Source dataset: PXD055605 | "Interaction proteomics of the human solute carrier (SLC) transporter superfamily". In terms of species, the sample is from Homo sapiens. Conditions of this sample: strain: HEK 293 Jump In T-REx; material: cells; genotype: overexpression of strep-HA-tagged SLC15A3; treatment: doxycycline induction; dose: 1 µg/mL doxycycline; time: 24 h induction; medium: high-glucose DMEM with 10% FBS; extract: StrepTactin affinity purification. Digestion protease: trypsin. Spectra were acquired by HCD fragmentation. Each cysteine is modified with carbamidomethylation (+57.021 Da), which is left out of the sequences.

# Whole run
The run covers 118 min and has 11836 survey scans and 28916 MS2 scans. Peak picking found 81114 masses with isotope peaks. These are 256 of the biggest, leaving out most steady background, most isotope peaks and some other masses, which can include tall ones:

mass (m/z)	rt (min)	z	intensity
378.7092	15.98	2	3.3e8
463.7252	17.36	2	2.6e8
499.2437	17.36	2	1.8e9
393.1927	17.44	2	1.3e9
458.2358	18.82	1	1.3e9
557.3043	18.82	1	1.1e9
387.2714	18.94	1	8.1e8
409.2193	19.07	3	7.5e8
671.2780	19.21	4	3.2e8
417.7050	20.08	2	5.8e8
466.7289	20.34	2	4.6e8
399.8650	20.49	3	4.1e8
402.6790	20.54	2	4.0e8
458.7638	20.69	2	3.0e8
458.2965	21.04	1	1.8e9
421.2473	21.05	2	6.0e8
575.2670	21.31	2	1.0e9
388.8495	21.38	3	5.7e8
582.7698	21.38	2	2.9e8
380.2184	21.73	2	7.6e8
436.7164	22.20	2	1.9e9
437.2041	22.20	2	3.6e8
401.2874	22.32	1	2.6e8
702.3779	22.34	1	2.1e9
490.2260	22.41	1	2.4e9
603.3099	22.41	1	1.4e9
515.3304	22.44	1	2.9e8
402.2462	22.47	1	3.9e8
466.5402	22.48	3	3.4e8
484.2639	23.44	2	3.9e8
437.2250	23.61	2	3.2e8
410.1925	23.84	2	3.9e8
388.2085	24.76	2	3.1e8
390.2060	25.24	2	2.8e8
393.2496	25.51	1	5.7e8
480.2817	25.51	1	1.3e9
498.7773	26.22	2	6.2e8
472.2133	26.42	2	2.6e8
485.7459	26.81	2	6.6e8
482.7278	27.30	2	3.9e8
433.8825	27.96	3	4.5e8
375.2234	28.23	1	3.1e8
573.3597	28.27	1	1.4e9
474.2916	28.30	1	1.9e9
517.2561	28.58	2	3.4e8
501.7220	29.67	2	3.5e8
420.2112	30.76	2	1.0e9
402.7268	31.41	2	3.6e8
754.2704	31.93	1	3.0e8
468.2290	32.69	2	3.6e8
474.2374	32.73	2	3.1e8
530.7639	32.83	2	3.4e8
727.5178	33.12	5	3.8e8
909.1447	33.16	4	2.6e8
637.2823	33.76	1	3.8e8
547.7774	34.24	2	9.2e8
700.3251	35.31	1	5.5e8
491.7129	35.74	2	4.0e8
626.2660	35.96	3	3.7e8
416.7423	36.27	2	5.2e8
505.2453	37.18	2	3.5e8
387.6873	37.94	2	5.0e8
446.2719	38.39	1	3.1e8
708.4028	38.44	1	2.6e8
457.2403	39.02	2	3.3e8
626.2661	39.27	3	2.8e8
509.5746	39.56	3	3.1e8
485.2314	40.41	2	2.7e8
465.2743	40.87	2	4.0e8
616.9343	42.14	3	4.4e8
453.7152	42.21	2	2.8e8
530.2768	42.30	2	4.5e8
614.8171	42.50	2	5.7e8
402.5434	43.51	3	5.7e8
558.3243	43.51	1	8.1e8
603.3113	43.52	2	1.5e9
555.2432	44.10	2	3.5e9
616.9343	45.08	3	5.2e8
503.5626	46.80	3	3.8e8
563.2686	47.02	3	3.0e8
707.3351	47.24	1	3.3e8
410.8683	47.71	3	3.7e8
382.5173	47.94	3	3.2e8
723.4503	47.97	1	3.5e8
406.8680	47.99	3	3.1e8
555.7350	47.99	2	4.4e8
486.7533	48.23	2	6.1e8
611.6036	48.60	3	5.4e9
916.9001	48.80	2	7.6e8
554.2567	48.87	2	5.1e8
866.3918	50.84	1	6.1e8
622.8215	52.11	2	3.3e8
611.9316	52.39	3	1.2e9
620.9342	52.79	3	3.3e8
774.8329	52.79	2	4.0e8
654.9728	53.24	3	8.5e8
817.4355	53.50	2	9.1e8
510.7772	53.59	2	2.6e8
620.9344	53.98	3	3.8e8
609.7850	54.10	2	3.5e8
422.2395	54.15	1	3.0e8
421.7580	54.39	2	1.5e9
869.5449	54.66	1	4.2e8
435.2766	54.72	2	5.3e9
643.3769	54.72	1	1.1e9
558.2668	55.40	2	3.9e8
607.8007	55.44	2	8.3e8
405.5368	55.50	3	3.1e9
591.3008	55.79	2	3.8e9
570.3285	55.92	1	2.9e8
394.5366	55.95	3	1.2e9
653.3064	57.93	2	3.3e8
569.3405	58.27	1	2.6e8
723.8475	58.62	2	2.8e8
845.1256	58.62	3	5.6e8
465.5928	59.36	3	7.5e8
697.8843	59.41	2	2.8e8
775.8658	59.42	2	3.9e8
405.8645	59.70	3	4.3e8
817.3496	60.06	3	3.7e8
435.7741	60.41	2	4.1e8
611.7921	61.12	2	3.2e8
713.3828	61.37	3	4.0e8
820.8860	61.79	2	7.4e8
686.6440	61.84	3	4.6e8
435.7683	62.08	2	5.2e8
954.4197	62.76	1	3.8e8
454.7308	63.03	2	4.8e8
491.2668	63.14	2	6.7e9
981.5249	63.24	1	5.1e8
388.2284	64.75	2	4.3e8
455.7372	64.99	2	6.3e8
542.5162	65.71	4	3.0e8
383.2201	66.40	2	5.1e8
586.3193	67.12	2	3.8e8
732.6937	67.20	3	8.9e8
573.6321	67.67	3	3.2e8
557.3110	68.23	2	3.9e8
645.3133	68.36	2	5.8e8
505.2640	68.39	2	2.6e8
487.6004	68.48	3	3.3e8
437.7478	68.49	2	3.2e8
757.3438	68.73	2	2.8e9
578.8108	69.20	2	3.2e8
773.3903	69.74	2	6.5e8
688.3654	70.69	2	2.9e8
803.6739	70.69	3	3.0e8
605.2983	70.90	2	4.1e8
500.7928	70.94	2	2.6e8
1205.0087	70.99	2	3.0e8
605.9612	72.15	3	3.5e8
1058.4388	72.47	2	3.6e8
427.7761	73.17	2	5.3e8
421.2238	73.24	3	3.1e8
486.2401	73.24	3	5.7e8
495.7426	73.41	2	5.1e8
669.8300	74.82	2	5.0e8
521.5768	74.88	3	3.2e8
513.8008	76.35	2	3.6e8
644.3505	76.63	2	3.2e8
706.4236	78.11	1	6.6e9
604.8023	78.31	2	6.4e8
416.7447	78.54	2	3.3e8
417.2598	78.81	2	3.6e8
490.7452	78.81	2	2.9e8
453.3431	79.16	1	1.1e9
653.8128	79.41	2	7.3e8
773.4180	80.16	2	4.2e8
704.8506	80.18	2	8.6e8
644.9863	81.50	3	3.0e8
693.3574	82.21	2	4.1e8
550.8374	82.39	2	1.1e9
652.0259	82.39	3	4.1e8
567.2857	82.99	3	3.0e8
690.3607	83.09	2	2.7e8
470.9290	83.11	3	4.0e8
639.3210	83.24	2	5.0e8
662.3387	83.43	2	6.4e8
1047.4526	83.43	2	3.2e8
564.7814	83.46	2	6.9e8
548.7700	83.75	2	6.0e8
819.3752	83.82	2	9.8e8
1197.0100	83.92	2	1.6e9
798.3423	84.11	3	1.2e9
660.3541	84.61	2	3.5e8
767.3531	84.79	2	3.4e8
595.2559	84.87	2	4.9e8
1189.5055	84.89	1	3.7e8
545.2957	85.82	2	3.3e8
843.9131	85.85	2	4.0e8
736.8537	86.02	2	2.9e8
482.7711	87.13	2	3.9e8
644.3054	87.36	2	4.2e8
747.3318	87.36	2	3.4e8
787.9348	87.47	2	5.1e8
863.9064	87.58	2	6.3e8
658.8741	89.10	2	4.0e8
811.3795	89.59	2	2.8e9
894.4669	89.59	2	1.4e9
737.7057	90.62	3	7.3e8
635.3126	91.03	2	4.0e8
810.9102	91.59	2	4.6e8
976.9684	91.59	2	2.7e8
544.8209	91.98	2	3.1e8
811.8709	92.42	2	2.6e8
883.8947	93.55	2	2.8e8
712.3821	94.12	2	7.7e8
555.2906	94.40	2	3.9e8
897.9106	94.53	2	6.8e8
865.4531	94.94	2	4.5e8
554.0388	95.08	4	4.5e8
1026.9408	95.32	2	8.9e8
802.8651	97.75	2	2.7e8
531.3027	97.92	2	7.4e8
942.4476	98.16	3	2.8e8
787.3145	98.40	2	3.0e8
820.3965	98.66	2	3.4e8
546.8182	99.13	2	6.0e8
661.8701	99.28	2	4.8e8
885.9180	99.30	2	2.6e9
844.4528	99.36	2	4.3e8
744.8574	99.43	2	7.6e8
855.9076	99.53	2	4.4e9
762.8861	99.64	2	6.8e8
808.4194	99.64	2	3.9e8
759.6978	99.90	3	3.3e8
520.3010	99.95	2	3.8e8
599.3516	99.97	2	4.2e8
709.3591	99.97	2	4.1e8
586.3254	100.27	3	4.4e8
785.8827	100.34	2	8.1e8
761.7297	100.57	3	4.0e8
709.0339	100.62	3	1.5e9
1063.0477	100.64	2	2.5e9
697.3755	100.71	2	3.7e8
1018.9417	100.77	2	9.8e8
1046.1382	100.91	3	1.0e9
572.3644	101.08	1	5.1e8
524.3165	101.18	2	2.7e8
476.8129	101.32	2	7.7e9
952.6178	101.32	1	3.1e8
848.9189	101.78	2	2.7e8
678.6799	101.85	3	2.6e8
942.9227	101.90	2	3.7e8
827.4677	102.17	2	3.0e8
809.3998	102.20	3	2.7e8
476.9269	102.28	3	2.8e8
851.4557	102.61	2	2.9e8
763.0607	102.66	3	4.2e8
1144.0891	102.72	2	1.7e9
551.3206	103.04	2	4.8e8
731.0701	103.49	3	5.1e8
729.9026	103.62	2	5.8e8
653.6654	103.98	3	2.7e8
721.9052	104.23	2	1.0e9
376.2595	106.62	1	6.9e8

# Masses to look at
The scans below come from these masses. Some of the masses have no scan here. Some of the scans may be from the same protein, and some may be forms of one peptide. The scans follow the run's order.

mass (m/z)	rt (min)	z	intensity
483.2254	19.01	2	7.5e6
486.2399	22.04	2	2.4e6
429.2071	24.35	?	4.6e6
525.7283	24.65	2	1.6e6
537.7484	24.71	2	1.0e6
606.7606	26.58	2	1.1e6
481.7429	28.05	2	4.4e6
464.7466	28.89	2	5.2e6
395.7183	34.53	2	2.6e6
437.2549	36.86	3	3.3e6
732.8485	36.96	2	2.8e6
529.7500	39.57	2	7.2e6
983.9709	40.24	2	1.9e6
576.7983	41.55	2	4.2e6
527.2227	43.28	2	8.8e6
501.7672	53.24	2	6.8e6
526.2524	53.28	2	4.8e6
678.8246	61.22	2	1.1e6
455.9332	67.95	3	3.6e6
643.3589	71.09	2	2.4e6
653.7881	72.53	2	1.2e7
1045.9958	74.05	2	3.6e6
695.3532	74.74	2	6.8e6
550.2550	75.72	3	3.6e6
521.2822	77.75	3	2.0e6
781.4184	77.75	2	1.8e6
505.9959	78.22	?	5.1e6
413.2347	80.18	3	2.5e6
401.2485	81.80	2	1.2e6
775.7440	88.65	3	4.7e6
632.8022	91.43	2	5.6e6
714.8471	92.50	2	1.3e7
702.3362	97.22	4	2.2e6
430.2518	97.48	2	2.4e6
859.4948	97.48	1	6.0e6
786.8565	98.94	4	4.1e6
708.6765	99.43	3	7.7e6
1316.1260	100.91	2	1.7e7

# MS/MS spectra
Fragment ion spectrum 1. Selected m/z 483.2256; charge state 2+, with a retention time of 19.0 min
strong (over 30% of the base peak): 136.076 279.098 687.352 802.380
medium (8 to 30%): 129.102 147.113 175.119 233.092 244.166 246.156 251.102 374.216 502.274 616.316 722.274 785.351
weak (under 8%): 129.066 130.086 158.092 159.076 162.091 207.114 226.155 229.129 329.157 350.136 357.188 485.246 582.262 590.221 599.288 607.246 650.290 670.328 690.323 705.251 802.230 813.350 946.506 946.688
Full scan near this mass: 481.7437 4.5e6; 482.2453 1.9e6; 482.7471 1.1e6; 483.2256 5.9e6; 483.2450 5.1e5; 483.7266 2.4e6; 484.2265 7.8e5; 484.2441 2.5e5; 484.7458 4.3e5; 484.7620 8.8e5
What each peak is:
* 175.12 = y1 +R
* 246.16 = y2 +A
* 374.22 = y3 +Q
* 502.27 = y4 +Q
* 616.32 = y5 +N
* 687.35 = y6 +A
* 802.38 = y7 +D
* 279.10 = b2 +YD
* 350.14 = b3 +A
* 158.09 = y1-NH3
* 229.13 = y2-NH3
* 357.19 = y3-NH3
* 485.25 = y4-NH3
* 599.29 = y5-NH3
* 670.33 = y6-NH3
* 785.35 = y7-NH3
* 251.10 = a2
* 136.08 = Y immonium
Likeliest peptide: YDANQQAR
Chance of being right: 99%
Protein: Solute carrier family 35 member E1 (SLC35E1, Q96K37)

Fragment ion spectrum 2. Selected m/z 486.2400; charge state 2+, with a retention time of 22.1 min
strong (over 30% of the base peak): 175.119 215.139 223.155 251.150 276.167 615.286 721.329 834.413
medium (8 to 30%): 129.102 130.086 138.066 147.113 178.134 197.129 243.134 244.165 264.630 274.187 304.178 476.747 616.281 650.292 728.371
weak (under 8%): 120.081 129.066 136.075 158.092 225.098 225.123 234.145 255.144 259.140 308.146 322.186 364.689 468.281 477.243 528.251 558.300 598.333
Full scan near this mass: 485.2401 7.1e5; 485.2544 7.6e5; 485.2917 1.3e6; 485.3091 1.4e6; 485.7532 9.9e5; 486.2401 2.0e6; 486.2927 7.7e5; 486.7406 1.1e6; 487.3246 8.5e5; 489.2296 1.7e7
What each peak is:
* 175.12 = y1 +R
* 274.19 = y2 +V
* 650.29 = y5 +CSE
* 721.33 = y6 +A
* 834.41 = y7 +L
* 251.15 = b2 +HL
* 322.19 = b3 +A
* 158.09 = y1-NH3
* 304.18 = b3-H2O
* 223.16 = a2
Likeliest peptide: HLACSEVR
Chance of being right: 99%
Protein: Mitochondrial inner membrane protease ATP23 homolog (ATP23, Q9Y6H3)

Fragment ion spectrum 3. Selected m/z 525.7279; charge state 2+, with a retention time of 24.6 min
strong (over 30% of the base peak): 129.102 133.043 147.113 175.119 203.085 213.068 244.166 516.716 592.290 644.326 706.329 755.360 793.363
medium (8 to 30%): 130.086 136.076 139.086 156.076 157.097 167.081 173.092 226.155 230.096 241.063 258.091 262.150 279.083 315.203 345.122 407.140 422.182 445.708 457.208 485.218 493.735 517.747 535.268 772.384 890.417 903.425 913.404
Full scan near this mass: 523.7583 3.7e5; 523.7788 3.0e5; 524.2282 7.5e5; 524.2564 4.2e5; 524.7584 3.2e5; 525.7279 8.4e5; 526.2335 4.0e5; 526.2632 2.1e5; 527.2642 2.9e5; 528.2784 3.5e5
What each peak is:
* 175.12 = y1 +R
* 262.15 = y2 +S
* 422.18 = y3 +C
* 535.27 = y4 +L
* 592.29 = y5 +G
* 706.33 = y6 +N
* 793.36 = y7 +S
* 890.42 = y8 +P
* 445.71 = y8++
* 258.09 = b2 +CP
* 345.12 = b3 +S
* 133.04 = a1
* 230.10 = a2
* 516.72 = precursor-H2O++
Likeliest peptide: CPSNGLCSR
Chance of being right: 99%
Protein: TM2 domain-containing protein 3 (TM2D3, Q9BRN9)

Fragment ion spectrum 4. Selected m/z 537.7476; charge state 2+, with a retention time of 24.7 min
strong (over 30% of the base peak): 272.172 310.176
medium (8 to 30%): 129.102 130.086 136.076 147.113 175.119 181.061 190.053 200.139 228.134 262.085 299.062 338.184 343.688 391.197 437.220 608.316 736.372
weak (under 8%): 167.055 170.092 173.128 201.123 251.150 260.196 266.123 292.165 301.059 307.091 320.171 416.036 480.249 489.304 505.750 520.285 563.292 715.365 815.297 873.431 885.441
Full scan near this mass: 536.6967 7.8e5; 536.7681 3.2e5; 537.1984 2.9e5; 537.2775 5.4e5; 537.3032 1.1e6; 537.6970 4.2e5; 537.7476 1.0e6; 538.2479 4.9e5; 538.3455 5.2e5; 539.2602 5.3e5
What each peak is:
* 147.11 = y1 +K
* 260.20 = y2 +L
* 489.30 = y5 +SAA
* 885.44 = y9
* 190.05 = b1 +[Acetyl]-M[Oxidation]
* 815.30 = b8
* 129.10 = y1-H2O
* 130.09 = y1-NH3
* 505.75 = precursor-CH4SO++
Likeliest peptide: [Acetyl]-M[Oxidation]DGSHSAALK
Chance of being right: 90%
Protein: NIPA-like protein 3 (NIPAL3, Q6P499)

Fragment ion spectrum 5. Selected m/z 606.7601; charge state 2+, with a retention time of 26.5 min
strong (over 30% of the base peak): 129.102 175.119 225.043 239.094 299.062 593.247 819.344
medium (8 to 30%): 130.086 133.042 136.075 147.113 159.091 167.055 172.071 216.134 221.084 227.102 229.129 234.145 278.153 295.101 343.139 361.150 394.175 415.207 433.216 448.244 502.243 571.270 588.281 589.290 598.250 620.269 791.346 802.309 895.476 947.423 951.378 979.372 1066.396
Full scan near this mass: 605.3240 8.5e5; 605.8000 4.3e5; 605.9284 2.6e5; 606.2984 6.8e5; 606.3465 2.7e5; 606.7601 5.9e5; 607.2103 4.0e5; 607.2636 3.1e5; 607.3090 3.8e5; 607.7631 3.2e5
What each peak is:
* 147.11 = y1 +K
* 234.15 = y2 +S
* 394.18 = y3 +C
* 620.27 = y5 +PE
* 433.22 = b3 +RFE
* 593.25 = b4 +C
* 819.34 = b6 +PE
* 979.37 = b7 +C
* 1066.40 = b8 +S
* 129.10 = y1-H2O
* 130.09 = y1-NH3
* 216.13 = y2-H2O
* 415.21 = b3-H2O
* 802.31 = b6-NH3
* 791.35 = a6
* 951.38 = a7
* 598.25 = precursor-NH3++
* 133.04 = C(cam) immonium
Likeliest peptide: RFECPECSK
Chance of being right: 99%
Protein: Transcription factor Sp4 (SP4, Q02446)

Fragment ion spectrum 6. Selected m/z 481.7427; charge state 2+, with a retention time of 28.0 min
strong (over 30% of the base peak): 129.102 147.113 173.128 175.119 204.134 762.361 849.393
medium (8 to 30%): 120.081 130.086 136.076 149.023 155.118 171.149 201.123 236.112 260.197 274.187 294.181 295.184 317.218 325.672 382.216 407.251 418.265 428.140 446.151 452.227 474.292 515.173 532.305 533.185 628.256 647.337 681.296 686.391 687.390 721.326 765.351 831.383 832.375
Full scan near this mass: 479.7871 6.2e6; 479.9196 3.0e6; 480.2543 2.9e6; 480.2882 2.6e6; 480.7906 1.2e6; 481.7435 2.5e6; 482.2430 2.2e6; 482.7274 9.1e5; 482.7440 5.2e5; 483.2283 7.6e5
What each peak is:
* 147.11 = y1 +K
* 204.13 = y2 +G
* 317.22 = y3 +I
* 418.27 = y4 +T
* 532.31 = y5 +N
* 647.34 = y6 +D
* 762.36 = y7 +D
* 849.39 = y8 +S
* 201.12 = b2 +LS
* 129.10 = y1-H2O
* 130.09 = y1-NH3
* 831.38 = y8-H2O
* 628.26 = b6-H2O
* 173.13 = a2
* 446.15 = internal-DDNT
Likeliest peptide: LSDDNTIGK
Chance of being right: 99%
Protein: Spectrin alpha chain, non-erythrocytic 1 (SPTAN1, Q13813)

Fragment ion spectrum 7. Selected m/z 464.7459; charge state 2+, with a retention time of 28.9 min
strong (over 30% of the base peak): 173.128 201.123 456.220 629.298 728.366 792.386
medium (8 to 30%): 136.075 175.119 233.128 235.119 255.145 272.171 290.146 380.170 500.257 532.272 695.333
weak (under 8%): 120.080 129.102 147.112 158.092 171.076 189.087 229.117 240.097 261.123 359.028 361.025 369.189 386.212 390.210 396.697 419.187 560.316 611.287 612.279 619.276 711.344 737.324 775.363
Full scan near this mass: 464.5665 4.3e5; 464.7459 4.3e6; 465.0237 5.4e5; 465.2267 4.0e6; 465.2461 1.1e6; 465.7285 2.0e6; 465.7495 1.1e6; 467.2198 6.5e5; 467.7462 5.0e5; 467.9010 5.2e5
What each peak is:
* 175.12 = y1 +R
* 272.17 = y2 +P
* 386.21 = y3 +N
* 500.26 = y4 +N
* 629.30 = y5 +E
* 728.37 = y6 +V
* 201.12 = b2 +SL
* 158.09 = y1-NH3
* 255.15 = y2-NH3
* 369.19 = y3-NH3
* 611.29 = y5-H2O
* 711.34 = y6-NH3
* 173.13 = a2
* 229.12 = internal-VE
Likeliest peptide: SLVENNPR
Chance of being right: 99%
Protein: Dymeclin (DYM, Q7RTS9)

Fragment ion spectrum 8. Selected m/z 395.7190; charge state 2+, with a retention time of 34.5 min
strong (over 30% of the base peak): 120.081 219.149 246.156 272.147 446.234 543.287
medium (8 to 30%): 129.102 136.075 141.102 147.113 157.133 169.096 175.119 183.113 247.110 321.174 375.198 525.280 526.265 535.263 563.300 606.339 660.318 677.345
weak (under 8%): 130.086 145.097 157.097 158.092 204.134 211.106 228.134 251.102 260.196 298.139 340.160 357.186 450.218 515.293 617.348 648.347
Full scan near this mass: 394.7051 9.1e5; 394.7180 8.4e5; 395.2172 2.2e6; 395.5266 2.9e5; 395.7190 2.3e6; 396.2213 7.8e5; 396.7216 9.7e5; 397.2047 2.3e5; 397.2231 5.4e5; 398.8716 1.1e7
What each peak is:
* 147.11 = y1 +K
* 321.17 = y3 +SS
* 450.22 = y4 +E
* 563.30 = y5 +L
* 677.35 = y6 +N
* 228.13 = b2 +LN
* 129.10 = y1-H2O
* 130.09 = y1-NH3
* 660.32 = y6-NH3
* 211.11 = b2-NH3
Likeliest peptide: LNLESSK
Chance of being right: 90%
Protein: Golgin subfamily A member 5 (GOLGA5, Q8TBA6)

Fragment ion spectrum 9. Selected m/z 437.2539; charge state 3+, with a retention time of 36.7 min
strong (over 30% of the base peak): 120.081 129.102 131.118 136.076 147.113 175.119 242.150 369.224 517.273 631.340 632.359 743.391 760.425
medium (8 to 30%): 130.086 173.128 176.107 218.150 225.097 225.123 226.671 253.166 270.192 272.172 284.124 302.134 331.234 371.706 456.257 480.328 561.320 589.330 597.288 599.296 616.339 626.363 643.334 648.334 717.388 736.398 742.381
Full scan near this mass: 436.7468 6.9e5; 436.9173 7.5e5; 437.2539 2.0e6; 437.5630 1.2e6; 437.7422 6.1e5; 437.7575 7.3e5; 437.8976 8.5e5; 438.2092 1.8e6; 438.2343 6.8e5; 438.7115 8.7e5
What each peak is:
* 175.12 = y1 +R
* 272.17 = y2 +P
* 369.22 = y3 +P
* 456.26 = y4 +S
Likeliest peptide: LTLIALDGGSPPR
Chance of being right: 90%
Protein: Protocadherin beta-6 (PCDHB6, Q9Y5E3)

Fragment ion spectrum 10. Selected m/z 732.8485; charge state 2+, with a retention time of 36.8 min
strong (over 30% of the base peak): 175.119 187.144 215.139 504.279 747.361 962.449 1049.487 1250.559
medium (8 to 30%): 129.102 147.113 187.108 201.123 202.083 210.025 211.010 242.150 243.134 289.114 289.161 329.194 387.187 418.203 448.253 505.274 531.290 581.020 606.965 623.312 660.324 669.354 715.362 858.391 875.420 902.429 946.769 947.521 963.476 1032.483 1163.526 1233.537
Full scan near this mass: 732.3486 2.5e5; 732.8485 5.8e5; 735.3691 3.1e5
What each peak is:
* 175.12 = y1 +R
* 289.16 = y2 +N
* 418.20 = y3 +E
* 531.29 = y4 +L
* 660.32 = y5 +E
* 747.36 = y6 +S
* 875.42 = y7 +Q
* 962.45 = y8 +S
* 1049.49 = y9 +S
* 1163.53 = y10 +N
* 1250.56 = y11 +S
* 215.14 = b2 +TL
* 858.39 = y7-NH3
* 1233.54 = y11-NH3
* 187.14 = a2
* 201.12 = internal-LS
* 202.08 = internal-SN
* 243.13 = internal-EL
* 289.11 = internal-SNS
Likeliest peptide: TLSNSSQSELENR
Chance of being right: 99%
Protein: Golgin subfamily A member 5 (GOLGA5, Q8TBA6)

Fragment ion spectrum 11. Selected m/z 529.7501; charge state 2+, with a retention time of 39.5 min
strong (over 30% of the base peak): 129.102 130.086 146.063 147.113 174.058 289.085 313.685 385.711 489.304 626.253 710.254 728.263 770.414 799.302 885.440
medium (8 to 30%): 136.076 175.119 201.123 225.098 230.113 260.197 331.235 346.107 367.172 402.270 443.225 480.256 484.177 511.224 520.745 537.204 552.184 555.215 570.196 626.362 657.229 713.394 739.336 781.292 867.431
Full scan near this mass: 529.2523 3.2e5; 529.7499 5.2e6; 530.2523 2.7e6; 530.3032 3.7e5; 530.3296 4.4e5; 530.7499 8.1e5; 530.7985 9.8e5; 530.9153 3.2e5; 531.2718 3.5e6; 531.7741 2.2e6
Relative to scan 4, this peptide measures about 16.00 Da lighter. Shared peaks include that scan's y1, y2, y5 and y9. Moved by the same mass: that scan's b1 to 174.06, b8 to 799.30.
What each peak is:
* 147.11 = y1 +K
* 260.20 = y2 +L
* 331.24 = y3 +A
* 402.27 = y4 +A
* 489.30 = y5 +S
* 626.36 = y6 +H
* 313.69 = y6++
* 713.39 = y7 +S
* 770.41 = y8 +G
* 385.71 = y8++
* 885.44 = y9 +D
* 443.23 = y9++
* 174.06 = b1 +[Acetyl]-M
* 289.09 = b2 +D
* 346.11 = b3 +G
* 570.20 = b5 +SH
* 657.23 = b6 +S
* 728.26 = b7 +A
* 799.30 = b8 +A
* 129.10 = y1-H2O
* 130.09 = y1-NH3
* 867.43 = y9-H2O
* 552.18 = b5-H2O
* 710.25 = b7-H2O
* 781.29 = b8-H2O
* 146.06 = a1
* 520.75 = precursor-H2O++
* 225.10 = internal-SH
* 230.11 = internal-SAA
* 367.17 = internal-HSAA
Likeliest peptide: [Acetyl]-MDGSHSAALK
Chance of being right: 99%
Protein: NIPA-like protein 3 (NIPAL3, Q6P499)

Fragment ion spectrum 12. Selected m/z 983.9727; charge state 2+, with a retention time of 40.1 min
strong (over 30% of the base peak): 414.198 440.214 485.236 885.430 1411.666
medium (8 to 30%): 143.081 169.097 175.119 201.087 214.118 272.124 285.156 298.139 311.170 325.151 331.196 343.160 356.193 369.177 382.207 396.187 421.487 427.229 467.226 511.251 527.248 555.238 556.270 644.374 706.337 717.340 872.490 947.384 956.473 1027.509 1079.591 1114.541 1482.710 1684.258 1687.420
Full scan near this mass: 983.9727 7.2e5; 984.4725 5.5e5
What each peak is:
* 331.20 = y3 +PSK
* 717.34 = y7
* 885.43 = y9 +PA
* 956.47 = y10 +A
* 1027.51 = y11 +A
* 1114.54 = y12 +S
* 1411.67 = y15 +PAE
* 706.34 = y15++
* 1482.71 = y16 +A
* 143.08 = b2 +AA
* 272.12 = b3 +E
* 343.16 = b4 +A
* 414.20 = b5 +A
* 485.24 = b6 +A
* 556.27 = b7 +A
* 325.15 = b4-H2O
* 396.19 = b5-H2O
* 467.23 = b6-H2O
* 169.10 = internal-AP
* 201.09 = internal-AE
* 214.12 = internal-AAA
* 285.16 = internal-AAAA
* 298.14 = internal-PAE
* 311.17 = internal-AAAP
* 369.18 = internal-APAE
* 527.25 = internal-PAESAA
* 555.24 = internal-PAAGEE
Likeliest peptide: AAEAAAAPAESAAPAAGEEPSK
Chance of being right: 99%
Protein: Brain acid soluble protein 1 (BASP1, P80723)

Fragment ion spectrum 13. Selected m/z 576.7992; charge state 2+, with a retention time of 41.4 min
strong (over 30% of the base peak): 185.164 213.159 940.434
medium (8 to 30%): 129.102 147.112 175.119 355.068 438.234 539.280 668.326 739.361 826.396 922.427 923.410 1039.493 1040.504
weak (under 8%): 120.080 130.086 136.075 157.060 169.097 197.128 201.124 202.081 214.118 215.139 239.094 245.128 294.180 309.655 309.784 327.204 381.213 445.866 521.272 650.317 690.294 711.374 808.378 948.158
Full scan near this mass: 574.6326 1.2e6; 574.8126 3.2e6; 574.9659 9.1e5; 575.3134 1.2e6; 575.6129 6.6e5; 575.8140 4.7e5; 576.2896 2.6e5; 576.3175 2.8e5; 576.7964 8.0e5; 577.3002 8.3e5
What each peak is:
* 147.11 = y1 +K
* 294.18 = y2 +F
* 381.21 = y3 +S
* 438.23 = y4 +G
* 539.28 = y5 +T
* 668.33 = y6 +Q[Deamidated]
* 739.36 = y7 +A
* 826.40 = y8 +S
* 940.43 = y9 +N
* 1039.49 = y10 +V
* 213.16 = b2 +IV
* 327.20 = b3 +N
* 129.10 = y1-H2O
* 130.09 = y1-NH3
* 521.27 = y5-H2O
* 650.32 = y6-H2O
* 808.38 = y8-H2O
* 922.43 = y9-H2O
* 923.41 = y9-NH3
* 185.16 = a2
* 202.08 = internal-NS
* 214.12 = internal-VN
* 120.08 = F immonium
* 1040.50 = y10 iso1
Likeliest peptide: IVNSAQ[Deamidated]TGSFK
Chance of being right: 99%
Protein: ATP synthase F(0) complex subunit g, mitochondrial (ATP5MG, O75964)

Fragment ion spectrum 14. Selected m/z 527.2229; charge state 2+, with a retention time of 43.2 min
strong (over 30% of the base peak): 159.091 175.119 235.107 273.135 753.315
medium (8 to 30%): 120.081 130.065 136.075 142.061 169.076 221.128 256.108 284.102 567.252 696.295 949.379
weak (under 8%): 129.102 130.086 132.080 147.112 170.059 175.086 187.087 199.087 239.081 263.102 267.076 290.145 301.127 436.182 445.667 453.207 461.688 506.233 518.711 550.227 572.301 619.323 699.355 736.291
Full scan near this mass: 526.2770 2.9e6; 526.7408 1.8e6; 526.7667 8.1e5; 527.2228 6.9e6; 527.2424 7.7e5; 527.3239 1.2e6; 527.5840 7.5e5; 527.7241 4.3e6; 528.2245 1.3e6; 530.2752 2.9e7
What each peak is:
* 175.12 = y1 +R
* 290.15 = y2 +D
* 453.21 = y3 +Y
* 567.25 = y4 +N
* 696.30 = y5 +E
* 753.32 = y6 +G
* 301.13 = b2 +NW
* 436.18 = y3-NH3
* 550.23 = y4-NH3
* 736.29 = y6-NH3
* 461.69 = y7-NH3++
* 284.10 = b2-NH3
* 273.14 = a2
* 518.71 = precursor-NH3++
* 136.08 = Y immonium
* 159.09 = W immonium
Likeliest peptide: NWGENYDR
Chance of being right: 99%
Protein: Molybdate-anion transporter (MFSD5, Q6N075)

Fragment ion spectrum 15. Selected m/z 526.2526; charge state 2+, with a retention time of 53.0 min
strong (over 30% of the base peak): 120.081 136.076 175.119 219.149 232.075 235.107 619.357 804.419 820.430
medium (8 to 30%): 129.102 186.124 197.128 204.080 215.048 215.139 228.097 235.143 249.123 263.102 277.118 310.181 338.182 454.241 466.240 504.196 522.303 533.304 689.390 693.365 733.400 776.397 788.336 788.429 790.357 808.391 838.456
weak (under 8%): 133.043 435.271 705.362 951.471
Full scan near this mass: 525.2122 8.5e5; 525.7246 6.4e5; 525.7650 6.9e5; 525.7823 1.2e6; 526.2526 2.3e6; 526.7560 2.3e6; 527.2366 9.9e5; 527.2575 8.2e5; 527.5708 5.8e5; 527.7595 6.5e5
What each peak is:
* 175.12 = y1 +R
* 435.27 = y3 +FL
* 522.30 = y4 +S
* 619.36 = y5 +P
* 310.18 = y5++
* 733.40 = y6 +N
* 820.43 = y7 +S
* 232.08 = b2 +AC
* 204.08 = a2
* 235.11 = internal-SF
* 120.08 = F immonium
* 133.04 = C(cam) immonium
Likeliest peptide: ACSNPSFLR
Chance of being right: 99%
Protein: Molybdate-anion transporter (MFSD5, Q6N075)

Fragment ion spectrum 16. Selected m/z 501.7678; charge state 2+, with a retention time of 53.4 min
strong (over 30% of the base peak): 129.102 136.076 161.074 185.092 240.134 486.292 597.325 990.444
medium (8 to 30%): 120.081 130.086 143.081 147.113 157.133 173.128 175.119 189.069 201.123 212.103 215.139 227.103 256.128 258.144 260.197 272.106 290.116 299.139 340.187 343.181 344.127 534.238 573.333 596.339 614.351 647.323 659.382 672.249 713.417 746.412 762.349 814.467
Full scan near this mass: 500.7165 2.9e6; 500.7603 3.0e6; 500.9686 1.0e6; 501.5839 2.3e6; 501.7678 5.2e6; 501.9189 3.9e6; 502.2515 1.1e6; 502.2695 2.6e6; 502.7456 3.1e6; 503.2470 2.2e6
What each peak is:
* 147.11 = y1 +K
* 260.20 = y2 +L
* 486.29 = y4 +PE
* 614.35 = y5 +Q
* 713.42 = y6 +V
* 814.47 = y7 +T
* 189.07 = b2 +GM
* 290.12 = b3 +T
* 129.10 = y1-H2O
* 130.09 = y1-NH3
* 596.34 = y5-H2O
* 597.33 = y5-NH3
* 272.11 = b3-H2O
* 161.07 = a2
* 340.19 = internal-PEL
Likeliest peptide: GMTVQPELK
Chance of being right: 99%
Protein: NIPA-like protein 3 (NIPAL3, Q6P499)
Further peaks fit a co-eluting peptide: AALEKPMDLEEEK (3+, m/z 501.59): b2 143.08, y4 534.24, y5 647.32, y6 762.35, y8 990.44

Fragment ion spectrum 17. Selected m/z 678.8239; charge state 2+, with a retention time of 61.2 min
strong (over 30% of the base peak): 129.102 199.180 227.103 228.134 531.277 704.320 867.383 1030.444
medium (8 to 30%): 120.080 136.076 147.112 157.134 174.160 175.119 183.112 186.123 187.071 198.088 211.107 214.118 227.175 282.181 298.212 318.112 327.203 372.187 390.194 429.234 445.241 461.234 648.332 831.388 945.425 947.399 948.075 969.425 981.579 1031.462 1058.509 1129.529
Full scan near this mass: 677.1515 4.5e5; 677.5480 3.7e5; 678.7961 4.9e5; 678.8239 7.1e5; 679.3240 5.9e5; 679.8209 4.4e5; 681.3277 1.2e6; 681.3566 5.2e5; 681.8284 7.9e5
What each peak is:
* 147.11 = y1 +K
* 390.19 = y4 +T[Formyl]GG
* 461.23 = y5 +A
* 704.32 = y7 +NE
* 867.38 = y8 +Y
* 1030.44 = y9 +Y
* 1129.53 = y10 +V
* 228.13 = b2 +IN
* 327.20 = b3 +V
* 129.10 = y1-H2O
* 186.12 = y2-H2O
* 372.19 = y4-H2O
* 211.11 = b2-NH3
* 187.07 = internal-T[Formyl]G
* 214.12 = internal-NV
* 136.08 = Y immonium
Likeliest peptide: INVYYNEAT[Formyl]GGK
Chance of being right: 85%
Protein: Tubulin beta-4B chain (TUBB4B, P68371)

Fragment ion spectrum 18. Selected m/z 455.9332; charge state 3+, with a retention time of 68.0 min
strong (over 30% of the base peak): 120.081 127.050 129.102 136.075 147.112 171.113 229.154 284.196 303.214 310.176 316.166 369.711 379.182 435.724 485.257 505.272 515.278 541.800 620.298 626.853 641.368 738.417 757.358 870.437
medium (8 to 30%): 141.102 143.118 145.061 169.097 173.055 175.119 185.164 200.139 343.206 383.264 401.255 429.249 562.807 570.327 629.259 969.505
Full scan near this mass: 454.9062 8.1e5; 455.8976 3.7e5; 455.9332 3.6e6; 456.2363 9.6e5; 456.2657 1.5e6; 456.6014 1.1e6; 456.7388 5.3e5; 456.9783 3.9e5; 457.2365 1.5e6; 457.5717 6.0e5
What each peak is:
* 147.11 = y1 +K
* 303.21 = y2 +R
* 505.27 = y4 +SD
* 620.30 = y5 +D
* 757.36 = y6 +H
* 379.18 = y6++
* 870.44 = y7 +L
* 435.72 = y7++
* 969.51 = y8 +V
* 485.26 = y8++
* 541.80 = y9++ +L
* 626.85 = y11++ +GL
* 171.11 = b2 +LG
* 284.20 = b3 +L
* 129.10 = y1-H2O
* 143.12 = a2
* 383.26 = internal-GLLV
Likeliest peptide: LGLLVLHDSDRK
Chance of being right: 99%
Protein: Molybdate-anion transporter (MFSD5, Q6N075)

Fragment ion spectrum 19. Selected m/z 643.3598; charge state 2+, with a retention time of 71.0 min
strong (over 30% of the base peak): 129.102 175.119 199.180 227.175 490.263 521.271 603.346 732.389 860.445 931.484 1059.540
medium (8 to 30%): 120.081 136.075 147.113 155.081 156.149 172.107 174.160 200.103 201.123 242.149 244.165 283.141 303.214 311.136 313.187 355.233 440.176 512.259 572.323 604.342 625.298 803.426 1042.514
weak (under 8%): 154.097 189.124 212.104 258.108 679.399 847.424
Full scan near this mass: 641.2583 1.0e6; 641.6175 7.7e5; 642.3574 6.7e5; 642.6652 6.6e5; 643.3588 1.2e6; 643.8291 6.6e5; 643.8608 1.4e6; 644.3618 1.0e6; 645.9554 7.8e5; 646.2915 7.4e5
What each peak is:
* 175.12 = y1 +R
* 490.26 = y4 +SVE
* 603.35 = y5 +L
* 732.39 = y6 +E
* 803.43 = y7 +A
* 860.45 = y8 +G
* 931.48 = y9 +A
* 1059.54 = y10 +Q
* 227.18 = b2 +LL
* 355.23 = b3 +Q
* 1042.51 = y10-NH3
* 521.27 = y10-H2O++
* 199.18 = a2
* 172.11 = internal-QA-CO
* 200.10 = internal-QA
* 201.12 = internal-LS
* 242.15 = internal-LQ
* 258.11 = internal-GAE
* 313.19 = internal-LQA
Likeliest peptide: LLQAGAELSVER
Chance of being right: 99%
Protein: Dymeclin (DYM, Q7RTS9)

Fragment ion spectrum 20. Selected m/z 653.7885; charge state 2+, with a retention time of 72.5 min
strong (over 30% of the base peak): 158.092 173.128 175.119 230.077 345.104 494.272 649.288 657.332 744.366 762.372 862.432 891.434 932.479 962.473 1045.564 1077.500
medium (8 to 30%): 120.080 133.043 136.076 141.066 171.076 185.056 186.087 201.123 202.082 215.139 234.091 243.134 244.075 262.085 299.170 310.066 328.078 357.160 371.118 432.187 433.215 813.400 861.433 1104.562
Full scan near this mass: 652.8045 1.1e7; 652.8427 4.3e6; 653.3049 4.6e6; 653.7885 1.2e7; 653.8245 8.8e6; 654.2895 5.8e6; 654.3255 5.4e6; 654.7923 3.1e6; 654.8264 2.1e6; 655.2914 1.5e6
What each peak is:
* 175.12 = y1 +R
* 494.27 = y4 +GYV
* 657.33 = y5 +Y
* 744.37 = y6 +S
* 891.43 = y7 +F
* 962.47 = y8 +A
* 1077.50 = y9 +D
* 230.08 = b2 +DN
* 345.10 = b3 +D
* 158.09 = y1-NH3
* 328.08 = b3-NH3
* 202.08 = a2
* 120.08 = F immonium
* 136.08 = Y immonium
Likeliest peptide: DNDAFSYGYVR
Chance of being right: 99%
Protein: Zinc transporter 7 (SLC30A7, Q8NEW0)

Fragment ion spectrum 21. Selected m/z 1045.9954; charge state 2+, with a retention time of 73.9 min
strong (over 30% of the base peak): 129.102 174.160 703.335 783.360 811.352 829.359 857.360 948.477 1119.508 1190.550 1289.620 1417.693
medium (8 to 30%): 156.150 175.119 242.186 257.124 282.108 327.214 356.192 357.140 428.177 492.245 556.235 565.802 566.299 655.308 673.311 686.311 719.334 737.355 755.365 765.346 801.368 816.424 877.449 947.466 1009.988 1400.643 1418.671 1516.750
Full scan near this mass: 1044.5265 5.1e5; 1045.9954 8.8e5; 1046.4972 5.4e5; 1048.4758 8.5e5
What each peak is: none made
Likeliest peptide: none found

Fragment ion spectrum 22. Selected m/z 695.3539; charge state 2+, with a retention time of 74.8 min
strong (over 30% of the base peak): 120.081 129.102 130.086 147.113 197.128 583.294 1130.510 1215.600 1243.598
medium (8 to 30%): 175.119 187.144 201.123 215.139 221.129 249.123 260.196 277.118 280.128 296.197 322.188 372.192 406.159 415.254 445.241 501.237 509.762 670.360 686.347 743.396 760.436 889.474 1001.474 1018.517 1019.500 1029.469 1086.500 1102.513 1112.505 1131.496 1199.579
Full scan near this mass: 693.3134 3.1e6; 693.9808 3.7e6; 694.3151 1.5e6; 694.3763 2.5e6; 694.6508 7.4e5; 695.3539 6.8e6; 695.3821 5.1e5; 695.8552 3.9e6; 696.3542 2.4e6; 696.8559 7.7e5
What each peak is:
* 147.11 = y1 +K
* 260.20 = y2 +L
* 760.44 = y6
* 889.47 = y7 +E
* 445.24 = y7++
* 1018.52 = y8 +E
* 509.76 = y8++
* 583.29 = y9++ +F
* 372.19 = b3 +[Gln->pyro-Glu]-QIF
* 501.24 = b4 +E
* 1029.47 = b8
* 1130.51 = b9 +T
* 1243.60 = b10 +L
* 129.10 = y1-H2O
* 130.09 = y1-NH3
* 1112.51 = b9-H2O
* 197.13 = a2
* 1001.47 = a8
* 1102.51 = a9
* 1215.60 = a10
* 686.35 = precursor-H2O++
* 187.14 = internal-TL-CO
* 215.14 = internal-TL
* 249.12 = internal-FE-CO
* 277.12 = internal-FE
* 406.16 = internal-FEE
* 120.08 = F immonium
Likeliest peptide: [Gln->pyro-Glu]-QIFEENRETLK
Chance of being right: 99%
Protein: Transmembrane protein 208 (TMEM208, Q9BTX3)

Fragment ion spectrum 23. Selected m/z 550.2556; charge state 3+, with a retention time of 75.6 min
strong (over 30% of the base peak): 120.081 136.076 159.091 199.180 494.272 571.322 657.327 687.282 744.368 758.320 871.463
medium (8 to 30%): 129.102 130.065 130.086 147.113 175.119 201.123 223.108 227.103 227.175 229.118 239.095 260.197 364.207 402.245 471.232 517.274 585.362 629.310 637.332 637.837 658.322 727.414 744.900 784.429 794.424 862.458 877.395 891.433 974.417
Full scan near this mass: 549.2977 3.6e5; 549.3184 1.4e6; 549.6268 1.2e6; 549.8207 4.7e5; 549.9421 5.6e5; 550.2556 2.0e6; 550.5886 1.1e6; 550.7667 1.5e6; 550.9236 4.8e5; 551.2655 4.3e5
Against scan 20, this peptide measures about 342.18 Da heavier. The peaks in common include that scan's y1, y4, y6 and y7. Shifted by that mass: that scan's b3 to 687.28 (b5 here).
What each peak is:
* 175.12 = y1 +R
* 494.27 = y4 +GYV
* 744.37 = y6 +SY
* 891.43 = y7 +F
* 687.28 = b5
* 758.32 = b6 +A
* 974.42 = b8-H2O
* 120.08 = F immonium
* 136.08 = Y immonium
* 159.09 = W immonium
Likeliest peptide: WRDNDAFSYGYVR
Chance of being right: 99%
Protein: Zinc transporter 7 (SLC30A7, Q8NEW0)

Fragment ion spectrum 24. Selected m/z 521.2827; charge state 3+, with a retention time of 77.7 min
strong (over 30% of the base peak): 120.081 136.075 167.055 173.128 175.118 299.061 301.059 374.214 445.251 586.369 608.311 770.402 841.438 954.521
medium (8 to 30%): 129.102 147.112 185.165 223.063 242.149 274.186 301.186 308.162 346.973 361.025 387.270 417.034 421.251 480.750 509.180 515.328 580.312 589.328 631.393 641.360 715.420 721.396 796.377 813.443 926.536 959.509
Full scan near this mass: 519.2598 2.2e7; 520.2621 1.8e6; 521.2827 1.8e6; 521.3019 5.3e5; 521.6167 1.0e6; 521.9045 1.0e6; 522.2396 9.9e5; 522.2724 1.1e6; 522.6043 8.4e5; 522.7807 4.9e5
What each peak is:
* 175.12 = y1 +R
* 374.21 = y3 +AQ
* 445.25 = y4 +A
* 608.31 = y5 +Y
* 721.40 = y6 +L
* 641.36 = b5
* 770.40 = b6 +E
* 841.44 = b7 +A
* 954.52 = b8 +L
* 813.44 = a7
* 136.08 = Y immonium
Likeliest peptide: LRLEEEALYAAQR
Chance of being right: 99%
Protein: AP-1 complex-associated regulatory protein (AP1AR, Q63HQ0)

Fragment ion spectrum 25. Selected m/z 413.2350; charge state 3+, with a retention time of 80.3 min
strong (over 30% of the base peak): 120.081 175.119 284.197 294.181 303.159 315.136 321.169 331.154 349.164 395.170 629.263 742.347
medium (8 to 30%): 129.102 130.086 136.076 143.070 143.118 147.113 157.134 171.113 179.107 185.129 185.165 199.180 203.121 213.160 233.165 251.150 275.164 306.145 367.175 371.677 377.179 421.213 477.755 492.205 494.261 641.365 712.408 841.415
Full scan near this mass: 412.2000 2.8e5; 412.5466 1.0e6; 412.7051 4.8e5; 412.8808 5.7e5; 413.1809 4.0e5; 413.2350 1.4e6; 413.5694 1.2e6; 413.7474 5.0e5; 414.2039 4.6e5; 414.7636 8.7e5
Compared with scan 18, the neutral mass is about 128.09 Da lighter. Recurring here: scan 18's b2 and b3. Moved by the same mass, divided by the ion's charge: that scan's y2 to 175.12 (y1 here), y4 to 377.18 (y3 here), y5 to 492.21 (y4 here), y6 to 629.26 (y5 here), y6++ to 315.14 (y5++ here).
What each peak is:
* 175.12 = y1 +R
* 377.18 = y3 +SD
* 492.21 = y4 +D
* 629.26 = y5 +H
* 315.14 = y5++
* 742.35 = y6 +L
* 371.68 = y6++
* 841.42 = y7 +V
* 421.21 = y7++
* 477.76 = y8++ +L
* 171.11 = b2 +LG
* 284.20 = b3 +L
* 143.12 = a2
Likeliest peptide: LGLLVLHDSDR
Chance of being right: 99%
Protein: Molybdate-anion transporter (MFSD5, Q6N075)

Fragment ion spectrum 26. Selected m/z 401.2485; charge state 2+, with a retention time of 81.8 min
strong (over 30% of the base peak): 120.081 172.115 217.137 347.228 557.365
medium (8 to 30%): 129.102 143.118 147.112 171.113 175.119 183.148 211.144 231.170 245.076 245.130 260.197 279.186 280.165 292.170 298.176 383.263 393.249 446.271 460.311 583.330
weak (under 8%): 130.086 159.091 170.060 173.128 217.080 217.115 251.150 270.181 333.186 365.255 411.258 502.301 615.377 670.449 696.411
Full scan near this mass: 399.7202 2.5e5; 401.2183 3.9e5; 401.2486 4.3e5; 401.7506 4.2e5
What each peak is:
* 147.11 = y1 +K
* 260.20 = y2 +I
* 347.23 = y3 +S
* 460.31 = y4 +L
* 557.37 = y5 +P
* 279.19 = y5++
* 670.45 = y6 +L
* 245.13 = b2 +ML
* 129.10 = y1-H2O
* 130.09 = y1-NH3
* 270.18 = y5-H2O++
* 217.14 = a2
* 183.15 = internal-LP-CO
* 211.14 = internal-LP
* 280.17 = internal-PLS-H2O
* 298.18 = internal-PLS
* 411.26 = internal-LPLS
Likeliest peptide: MLPLSIK
Chance of being right: 99%
Protein: Zinc transporter 7 (SLC30A7, Q8NEW0)

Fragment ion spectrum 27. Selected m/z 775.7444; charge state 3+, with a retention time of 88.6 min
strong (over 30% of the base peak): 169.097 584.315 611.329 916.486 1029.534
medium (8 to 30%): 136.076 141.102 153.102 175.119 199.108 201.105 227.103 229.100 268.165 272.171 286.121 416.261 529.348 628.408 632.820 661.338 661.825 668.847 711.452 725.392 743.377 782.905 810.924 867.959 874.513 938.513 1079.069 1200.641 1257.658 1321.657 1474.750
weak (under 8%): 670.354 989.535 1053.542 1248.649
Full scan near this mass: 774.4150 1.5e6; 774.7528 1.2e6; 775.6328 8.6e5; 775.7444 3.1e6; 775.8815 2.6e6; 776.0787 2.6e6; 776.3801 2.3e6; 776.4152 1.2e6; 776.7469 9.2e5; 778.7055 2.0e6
What each peak is:
* 175.12 = y1 +R
* 272.17 = y2 +P
* 584.32 = y5 +SPQ
* 668.85 = y12++
* 725.39 = y13++ +L
* 782.91 = y14++ +D
* 867.96 = y16++ +GL
* 916.49 = y17++ +P
* 1029.53 = y19++ +PE
* 1079.07 = y20++ +V
* 169.10 = b2 +AP
* 268.17 = b3 +V
* 989.54 = b10
* 141.10 = a2
* 199.11 = internal-PE-CO
* 227.10 = internal-PE
Likeliest peptide: APVPEPGLDLSLSPRPDSPQPR
Chance of being right: 90%
Protein: Protein phosphatase 1 regulatory subunit 35 (PPP1R35, Q8TAP8)

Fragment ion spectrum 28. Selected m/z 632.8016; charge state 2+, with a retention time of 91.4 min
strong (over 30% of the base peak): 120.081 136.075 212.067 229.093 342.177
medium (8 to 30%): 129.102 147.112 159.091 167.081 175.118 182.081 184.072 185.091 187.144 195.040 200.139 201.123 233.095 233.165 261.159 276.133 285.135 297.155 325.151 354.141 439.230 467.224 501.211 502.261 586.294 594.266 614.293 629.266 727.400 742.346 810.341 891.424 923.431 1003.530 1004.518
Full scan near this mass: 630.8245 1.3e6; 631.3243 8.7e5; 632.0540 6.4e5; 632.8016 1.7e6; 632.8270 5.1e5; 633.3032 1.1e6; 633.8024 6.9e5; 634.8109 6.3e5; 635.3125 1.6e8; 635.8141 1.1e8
What each peak is:
* 182.08 = y1 +Y
* 594.27 = y4 +HFQ
* 810.34 = y6 +TD
* 923.43 = y7 +L
* 229.09 = b2 +NN
* 342.18 = b3 +I
* 212.07 = b2-NH3
* 325.15 = b3-NH3
* 354.14 = internal-TDH
* 467.22 = internal-LTDH
* 501.21 = internal-TDHF
* 120.08 = F immonium
* 136.08 = Y immonium
Likeliest peptide: NNILTDHFQY
Chance of being right: 99%
Protein: Solute carrier family 35 member E1 (SLC35E1, Q96K37)

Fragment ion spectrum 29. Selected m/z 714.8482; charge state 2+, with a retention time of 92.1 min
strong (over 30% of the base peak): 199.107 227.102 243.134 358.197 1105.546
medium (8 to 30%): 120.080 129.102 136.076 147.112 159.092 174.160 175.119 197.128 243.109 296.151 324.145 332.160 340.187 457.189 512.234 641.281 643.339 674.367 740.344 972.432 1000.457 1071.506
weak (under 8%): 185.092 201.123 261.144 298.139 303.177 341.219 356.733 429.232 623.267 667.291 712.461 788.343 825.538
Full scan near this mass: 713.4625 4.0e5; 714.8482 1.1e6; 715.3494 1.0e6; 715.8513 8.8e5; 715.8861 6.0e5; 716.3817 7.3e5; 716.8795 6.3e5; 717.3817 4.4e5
What each peak is:
* 261.14 = y2 +EL
* 358.20 = y3 +P
* 429.23 = y4 +A
* 197.13 = b2 +VP
* 740.34 = b7
* 1000.46 = b9 +PY
* 1071.51 = b10 +A
* 243.13 = y2-H2O
* 340.19 = y3-H2O
* 298.14 = internal-APE
* 332.16 = internal-PYA
* 457.19 = internal-PTEE
* 512.23 = internal-PSPTE
* 641.28 = internal-PSPTEE
* 136.08 = Y immonium
Likeliest peptide: VPSPTEEPYAPEL
Chance of being right: 90%
Protein: Molybdate-anion transporter (MFSD5, Q6N075)

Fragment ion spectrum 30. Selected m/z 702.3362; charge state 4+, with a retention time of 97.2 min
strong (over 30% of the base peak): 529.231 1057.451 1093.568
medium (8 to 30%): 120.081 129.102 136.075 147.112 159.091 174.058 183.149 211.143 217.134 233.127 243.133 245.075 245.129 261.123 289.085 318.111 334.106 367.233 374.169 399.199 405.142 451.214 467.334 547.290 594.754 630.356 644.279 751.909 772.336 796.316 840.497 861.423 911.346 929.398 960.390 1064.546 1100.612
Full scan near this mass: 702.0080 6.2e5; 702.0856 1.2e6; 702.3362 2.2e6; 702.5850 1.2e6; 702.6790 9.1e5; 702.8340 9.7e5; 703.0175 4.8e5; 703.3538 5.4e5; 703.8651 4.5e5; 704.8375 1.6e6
What each peak is:
* 147.11 = y1 +K
* 399.20 = y3 +HD
* 644.28 = y5 +NM
* 772.34 = y6 +Q
* 960.39 = y8 +GM
* 1057.45 = y9 +P
* 529.23 = y9++
* 594.75 = y10++ +M
* 129.10 = b2++ +KK
* 467.33 = b4 +PI
* 840.50 = b7 +PFE
* 1100.61 = b9 +PY
* 183.15 = internal-PI-CO
* 211.14 = internal-PI
* 217.13 = internal-PF-CO
* 233.13 = internal-PY-CO
* 245.13 = internal-PF
* 261.12 = internal-PY
* 318.11 = internal-MDA
* 334.11 = internal-SMD
* 374.17 = internal-PFE
* 405.14 = internal-SMDA
* 120.08 = F immonium
* 136.08 = Y immonium
Likeliest peptide: KKPIPFEPYISMDAMPGMQNMHDK isolated at M+1
Chance of being right: 90%
Protein: NIPA-like protein 3 (NIPAL3, Q6P499)

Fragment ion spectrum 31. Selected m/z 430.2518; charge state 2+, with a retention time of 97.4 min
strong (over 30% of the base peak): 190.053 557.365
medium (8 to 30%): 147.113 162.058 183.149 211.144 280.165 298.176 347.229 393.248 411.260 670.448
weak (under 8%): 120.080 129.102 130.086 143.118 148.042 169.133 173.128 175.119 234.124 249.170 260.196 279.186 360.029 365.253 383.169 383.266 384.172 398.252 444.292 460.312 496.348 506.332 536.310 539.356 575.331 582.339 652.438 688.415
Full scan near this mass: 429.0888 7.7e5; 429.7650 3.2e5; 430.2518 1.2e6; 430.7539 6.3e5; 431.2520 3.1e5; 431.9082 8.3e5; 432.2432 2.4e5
Relative to scan 26, this peptide measures about 58.01 Da heavier. Shared peaks include scan 26's y1, y2, y3, y4, y5, y5++ and y6.
What each peak is:
* 147.11 = y1 +K
* 260.20 = y2 +I
* 347.23 = y3 +S
* 460.31 = y4 +L
* 557.37 = y5 +P
* 279.19 = y5++
* 670.45 = y6 +L
* 190.05 = b1 +[Acetyl]-M[Oxidation]
* 129.10 = y1-H2O
* 130.09 = y1-NH3
* 539.36 = y5-H2O
* 652.44 = y6-H2O
* 536.31 = b5-CH4SO
* 162.06 = a1
* 398.25 = precursor-CH4SO++
* 183.15 = internal-LP-CO
* 211.14 = internal-LP
* 280.17 = internal-PLS-H2O
* 298.18 = internal-PLS
* 411.26 = internal-LPLS
Likeliest peptide: [Acetyl]-M[Oxidation]LPLSIK
Chance of being right: 99%
Protein: Zinc transporter 7 (SLC30A7, Q8NEW0)

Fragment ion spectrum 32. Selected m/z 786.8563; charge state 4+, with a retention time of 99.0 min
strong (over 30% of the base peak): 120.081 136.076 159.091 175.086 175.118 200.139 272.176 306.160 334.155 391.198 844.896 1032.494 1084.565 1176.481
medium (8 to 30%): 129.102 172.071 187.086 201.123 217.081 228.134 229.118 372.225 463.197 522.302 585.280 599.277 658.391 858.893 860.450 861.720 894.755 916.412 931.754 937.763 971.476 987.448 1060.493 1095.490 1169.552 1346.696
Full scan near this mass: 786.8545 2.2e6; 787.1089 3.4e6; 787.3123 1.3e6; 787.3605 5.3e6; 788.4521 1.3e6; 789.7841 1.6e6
What each peak is:
* 175.12 = y1 +R
* 658.39 = y5
* 860.45 = y7 +SD
* 1032.49 = y9 +GD
* 1169.55 = y10 +H
* 585.28 = y10++
* 858.89 = y15++
* 916.41 = y16++ +D
* 861.72 = y23+++
* 894.76 = y24+++ +V
* 937.76 = y25+++ +E
* 334.16 = b2 +FW
* 463.20 = b3 +E
* 306.16 = a2
* 201.12 = internal-IS
* 229.12 = internal-EV
* 120.08 = F immonium
* 136.08 = Y immonium
* 159.09 = W immonium
Likeliest peptide: FWEVISDEHGIDPT[Formyl]GTYHGDSDLQLER
Chance of being right: 15%
Not ruled out: FWEVISDEHGIDPTGT[Formyl]YHGDSDLQLER (confidence 15%); FWEVIS[Formyl]DEHGIDPTGTYHGDSDLQLER (confidence 10%)
The peaks do not settle the modification site.
Protein: Tubulin beta-4B chain (TUBB4B, P68371) (or a close relative), if the peptide is right

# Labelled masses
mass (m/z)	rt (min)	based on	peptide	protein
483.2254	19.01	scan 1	YDANQQAR	SLC35E1
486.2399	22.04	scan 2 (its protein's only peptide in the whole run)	HLACSEVR	ATP23 (rests on one peptide)
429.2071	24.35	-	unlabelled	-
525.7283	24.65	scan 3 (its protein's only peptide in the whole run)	CPSNGLCSR	TM2D3 (rests on one peptide)
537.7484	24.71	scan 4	[Acetyl]-M[Oxidation]DGSHSAALK	NIPAL3
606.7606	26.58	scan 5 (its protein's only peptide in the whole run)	RFECPECSK	SP4 (rests on one peptide)
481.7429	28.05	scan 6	LSDDNTIGK	SPTAN1
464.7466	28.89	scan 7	SLVENNPR	DYM
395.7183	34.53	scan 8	LNLESSK	GOLGA5
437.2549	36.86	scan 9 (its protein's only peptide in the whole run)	LTLIALDGGSPPR	PCDHB6 (rests on one peptide)
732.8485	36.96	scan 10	TLSNSSQSELENR	GOLGA5
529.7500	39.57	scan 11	[Acetyl]-MDGSHSAALK	NIPAL3
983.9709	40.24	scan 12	AAEAAAAPAESAAPAAGEEPSK	BASP1
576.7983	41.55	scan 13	IVNSAQ[Deamidated]TGSFK	ATP5MG
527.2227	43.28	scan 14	NWGENYDR	MFSD5
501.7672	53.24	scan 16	GMTVQPELK	NIPAL3
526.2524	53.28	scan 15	ACSNPSFLR	MFSD5
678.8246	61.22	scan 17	INVYYNEAT[Formyl]GGK	TUBB4B
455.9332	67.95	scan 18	LGLLVLHDSDRK	MFSD5
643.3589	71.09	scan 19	LLQAGAELSVER	DYM
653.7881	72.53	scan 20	DNDAFSYGYVR	SLC30A7
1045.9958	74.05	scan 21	unlabelled	-
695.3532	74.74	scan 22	[Gln->pyro-Glu]-QIFEENRETLK	TMEM208
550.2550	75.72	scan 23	WRDNDAFSYGYVR	SLC30A7
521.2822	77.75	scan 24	LRLEEEALYAAQR	AP1AR
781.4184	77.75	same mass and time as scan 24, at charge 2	LRLEEEALYAAQR	AP1AR
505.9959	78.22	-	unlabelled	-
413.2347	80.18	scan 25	LGLLVLHDSDR	MFSD5
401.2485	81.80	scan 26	MLPLSIK	SLC30A7
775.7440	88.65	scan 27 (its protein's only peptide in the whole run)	APVPEPGLDLSLSPRPDSPQPR	PPP1R35 (rests on one peptide)
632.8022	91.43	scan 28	NNILTDHFQY	SLC35E1
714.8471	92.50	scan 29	VPSPTEEPYAPEL	MFSD5
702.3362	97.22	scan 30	KKPIPFEPYISMDAMPGMQNMHDK isolated at M+1	NIPAL3
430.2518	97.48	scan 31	[Acetyl]-M[Oxidation]LPLSIK	SLC30A7
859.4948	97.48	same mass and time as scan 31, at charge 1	[Acetyl]-M[Oxidation]LPLSIK	SLC30A7
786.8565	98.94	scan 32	FWEVISDEHGIDPT[Formyl]GTYHGDSDLQLER (only a guess)	TUBB4B (or a close relative), if the peptide is right
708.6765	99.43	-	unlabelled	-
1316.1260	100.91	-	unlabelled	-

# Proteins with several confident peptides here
- Scans 1 and 28: 2 peptides of Solute carrier family 35 member E1 (SLC35E1, Q96K37). These scans cover residues 337-344 and 385-394 of its 410 residues.
- Scans 4, 11, 16 and 30: 3 peptides of NIPA-like protein 3 (NIPAL3, Q6P499). These scans cover residues 1-10 and 325-357 of its 406 residues.
- Scans 7 and 19: 2 peptides of Dymeclin (DYM, Q7RTS9). These scans cover residues 63-70 and 591-602 of its 669 residues.
- Scans 8 and 10: 2 peptides of Golgin subfamily A member 5 (GOLGA5, Q8TBA6). These scans cover residues 419-425 and 578-590 of its 731 residues.
- Scans 14, 15, 18, 25 and 29: 5 peptides of Molybdate-anion transporter (MFSD5, Q6N075). These scans cover residues 32-40, 221-228, 391-402 and 438-450 of its 450 residues.
- Scans 20, 23, 26 and 31: 3 peptides of Zinc transporter 7 (SLC30A7, Q8NEW0). These scans cover residues 1-7 and 90-102 of its 376 residues.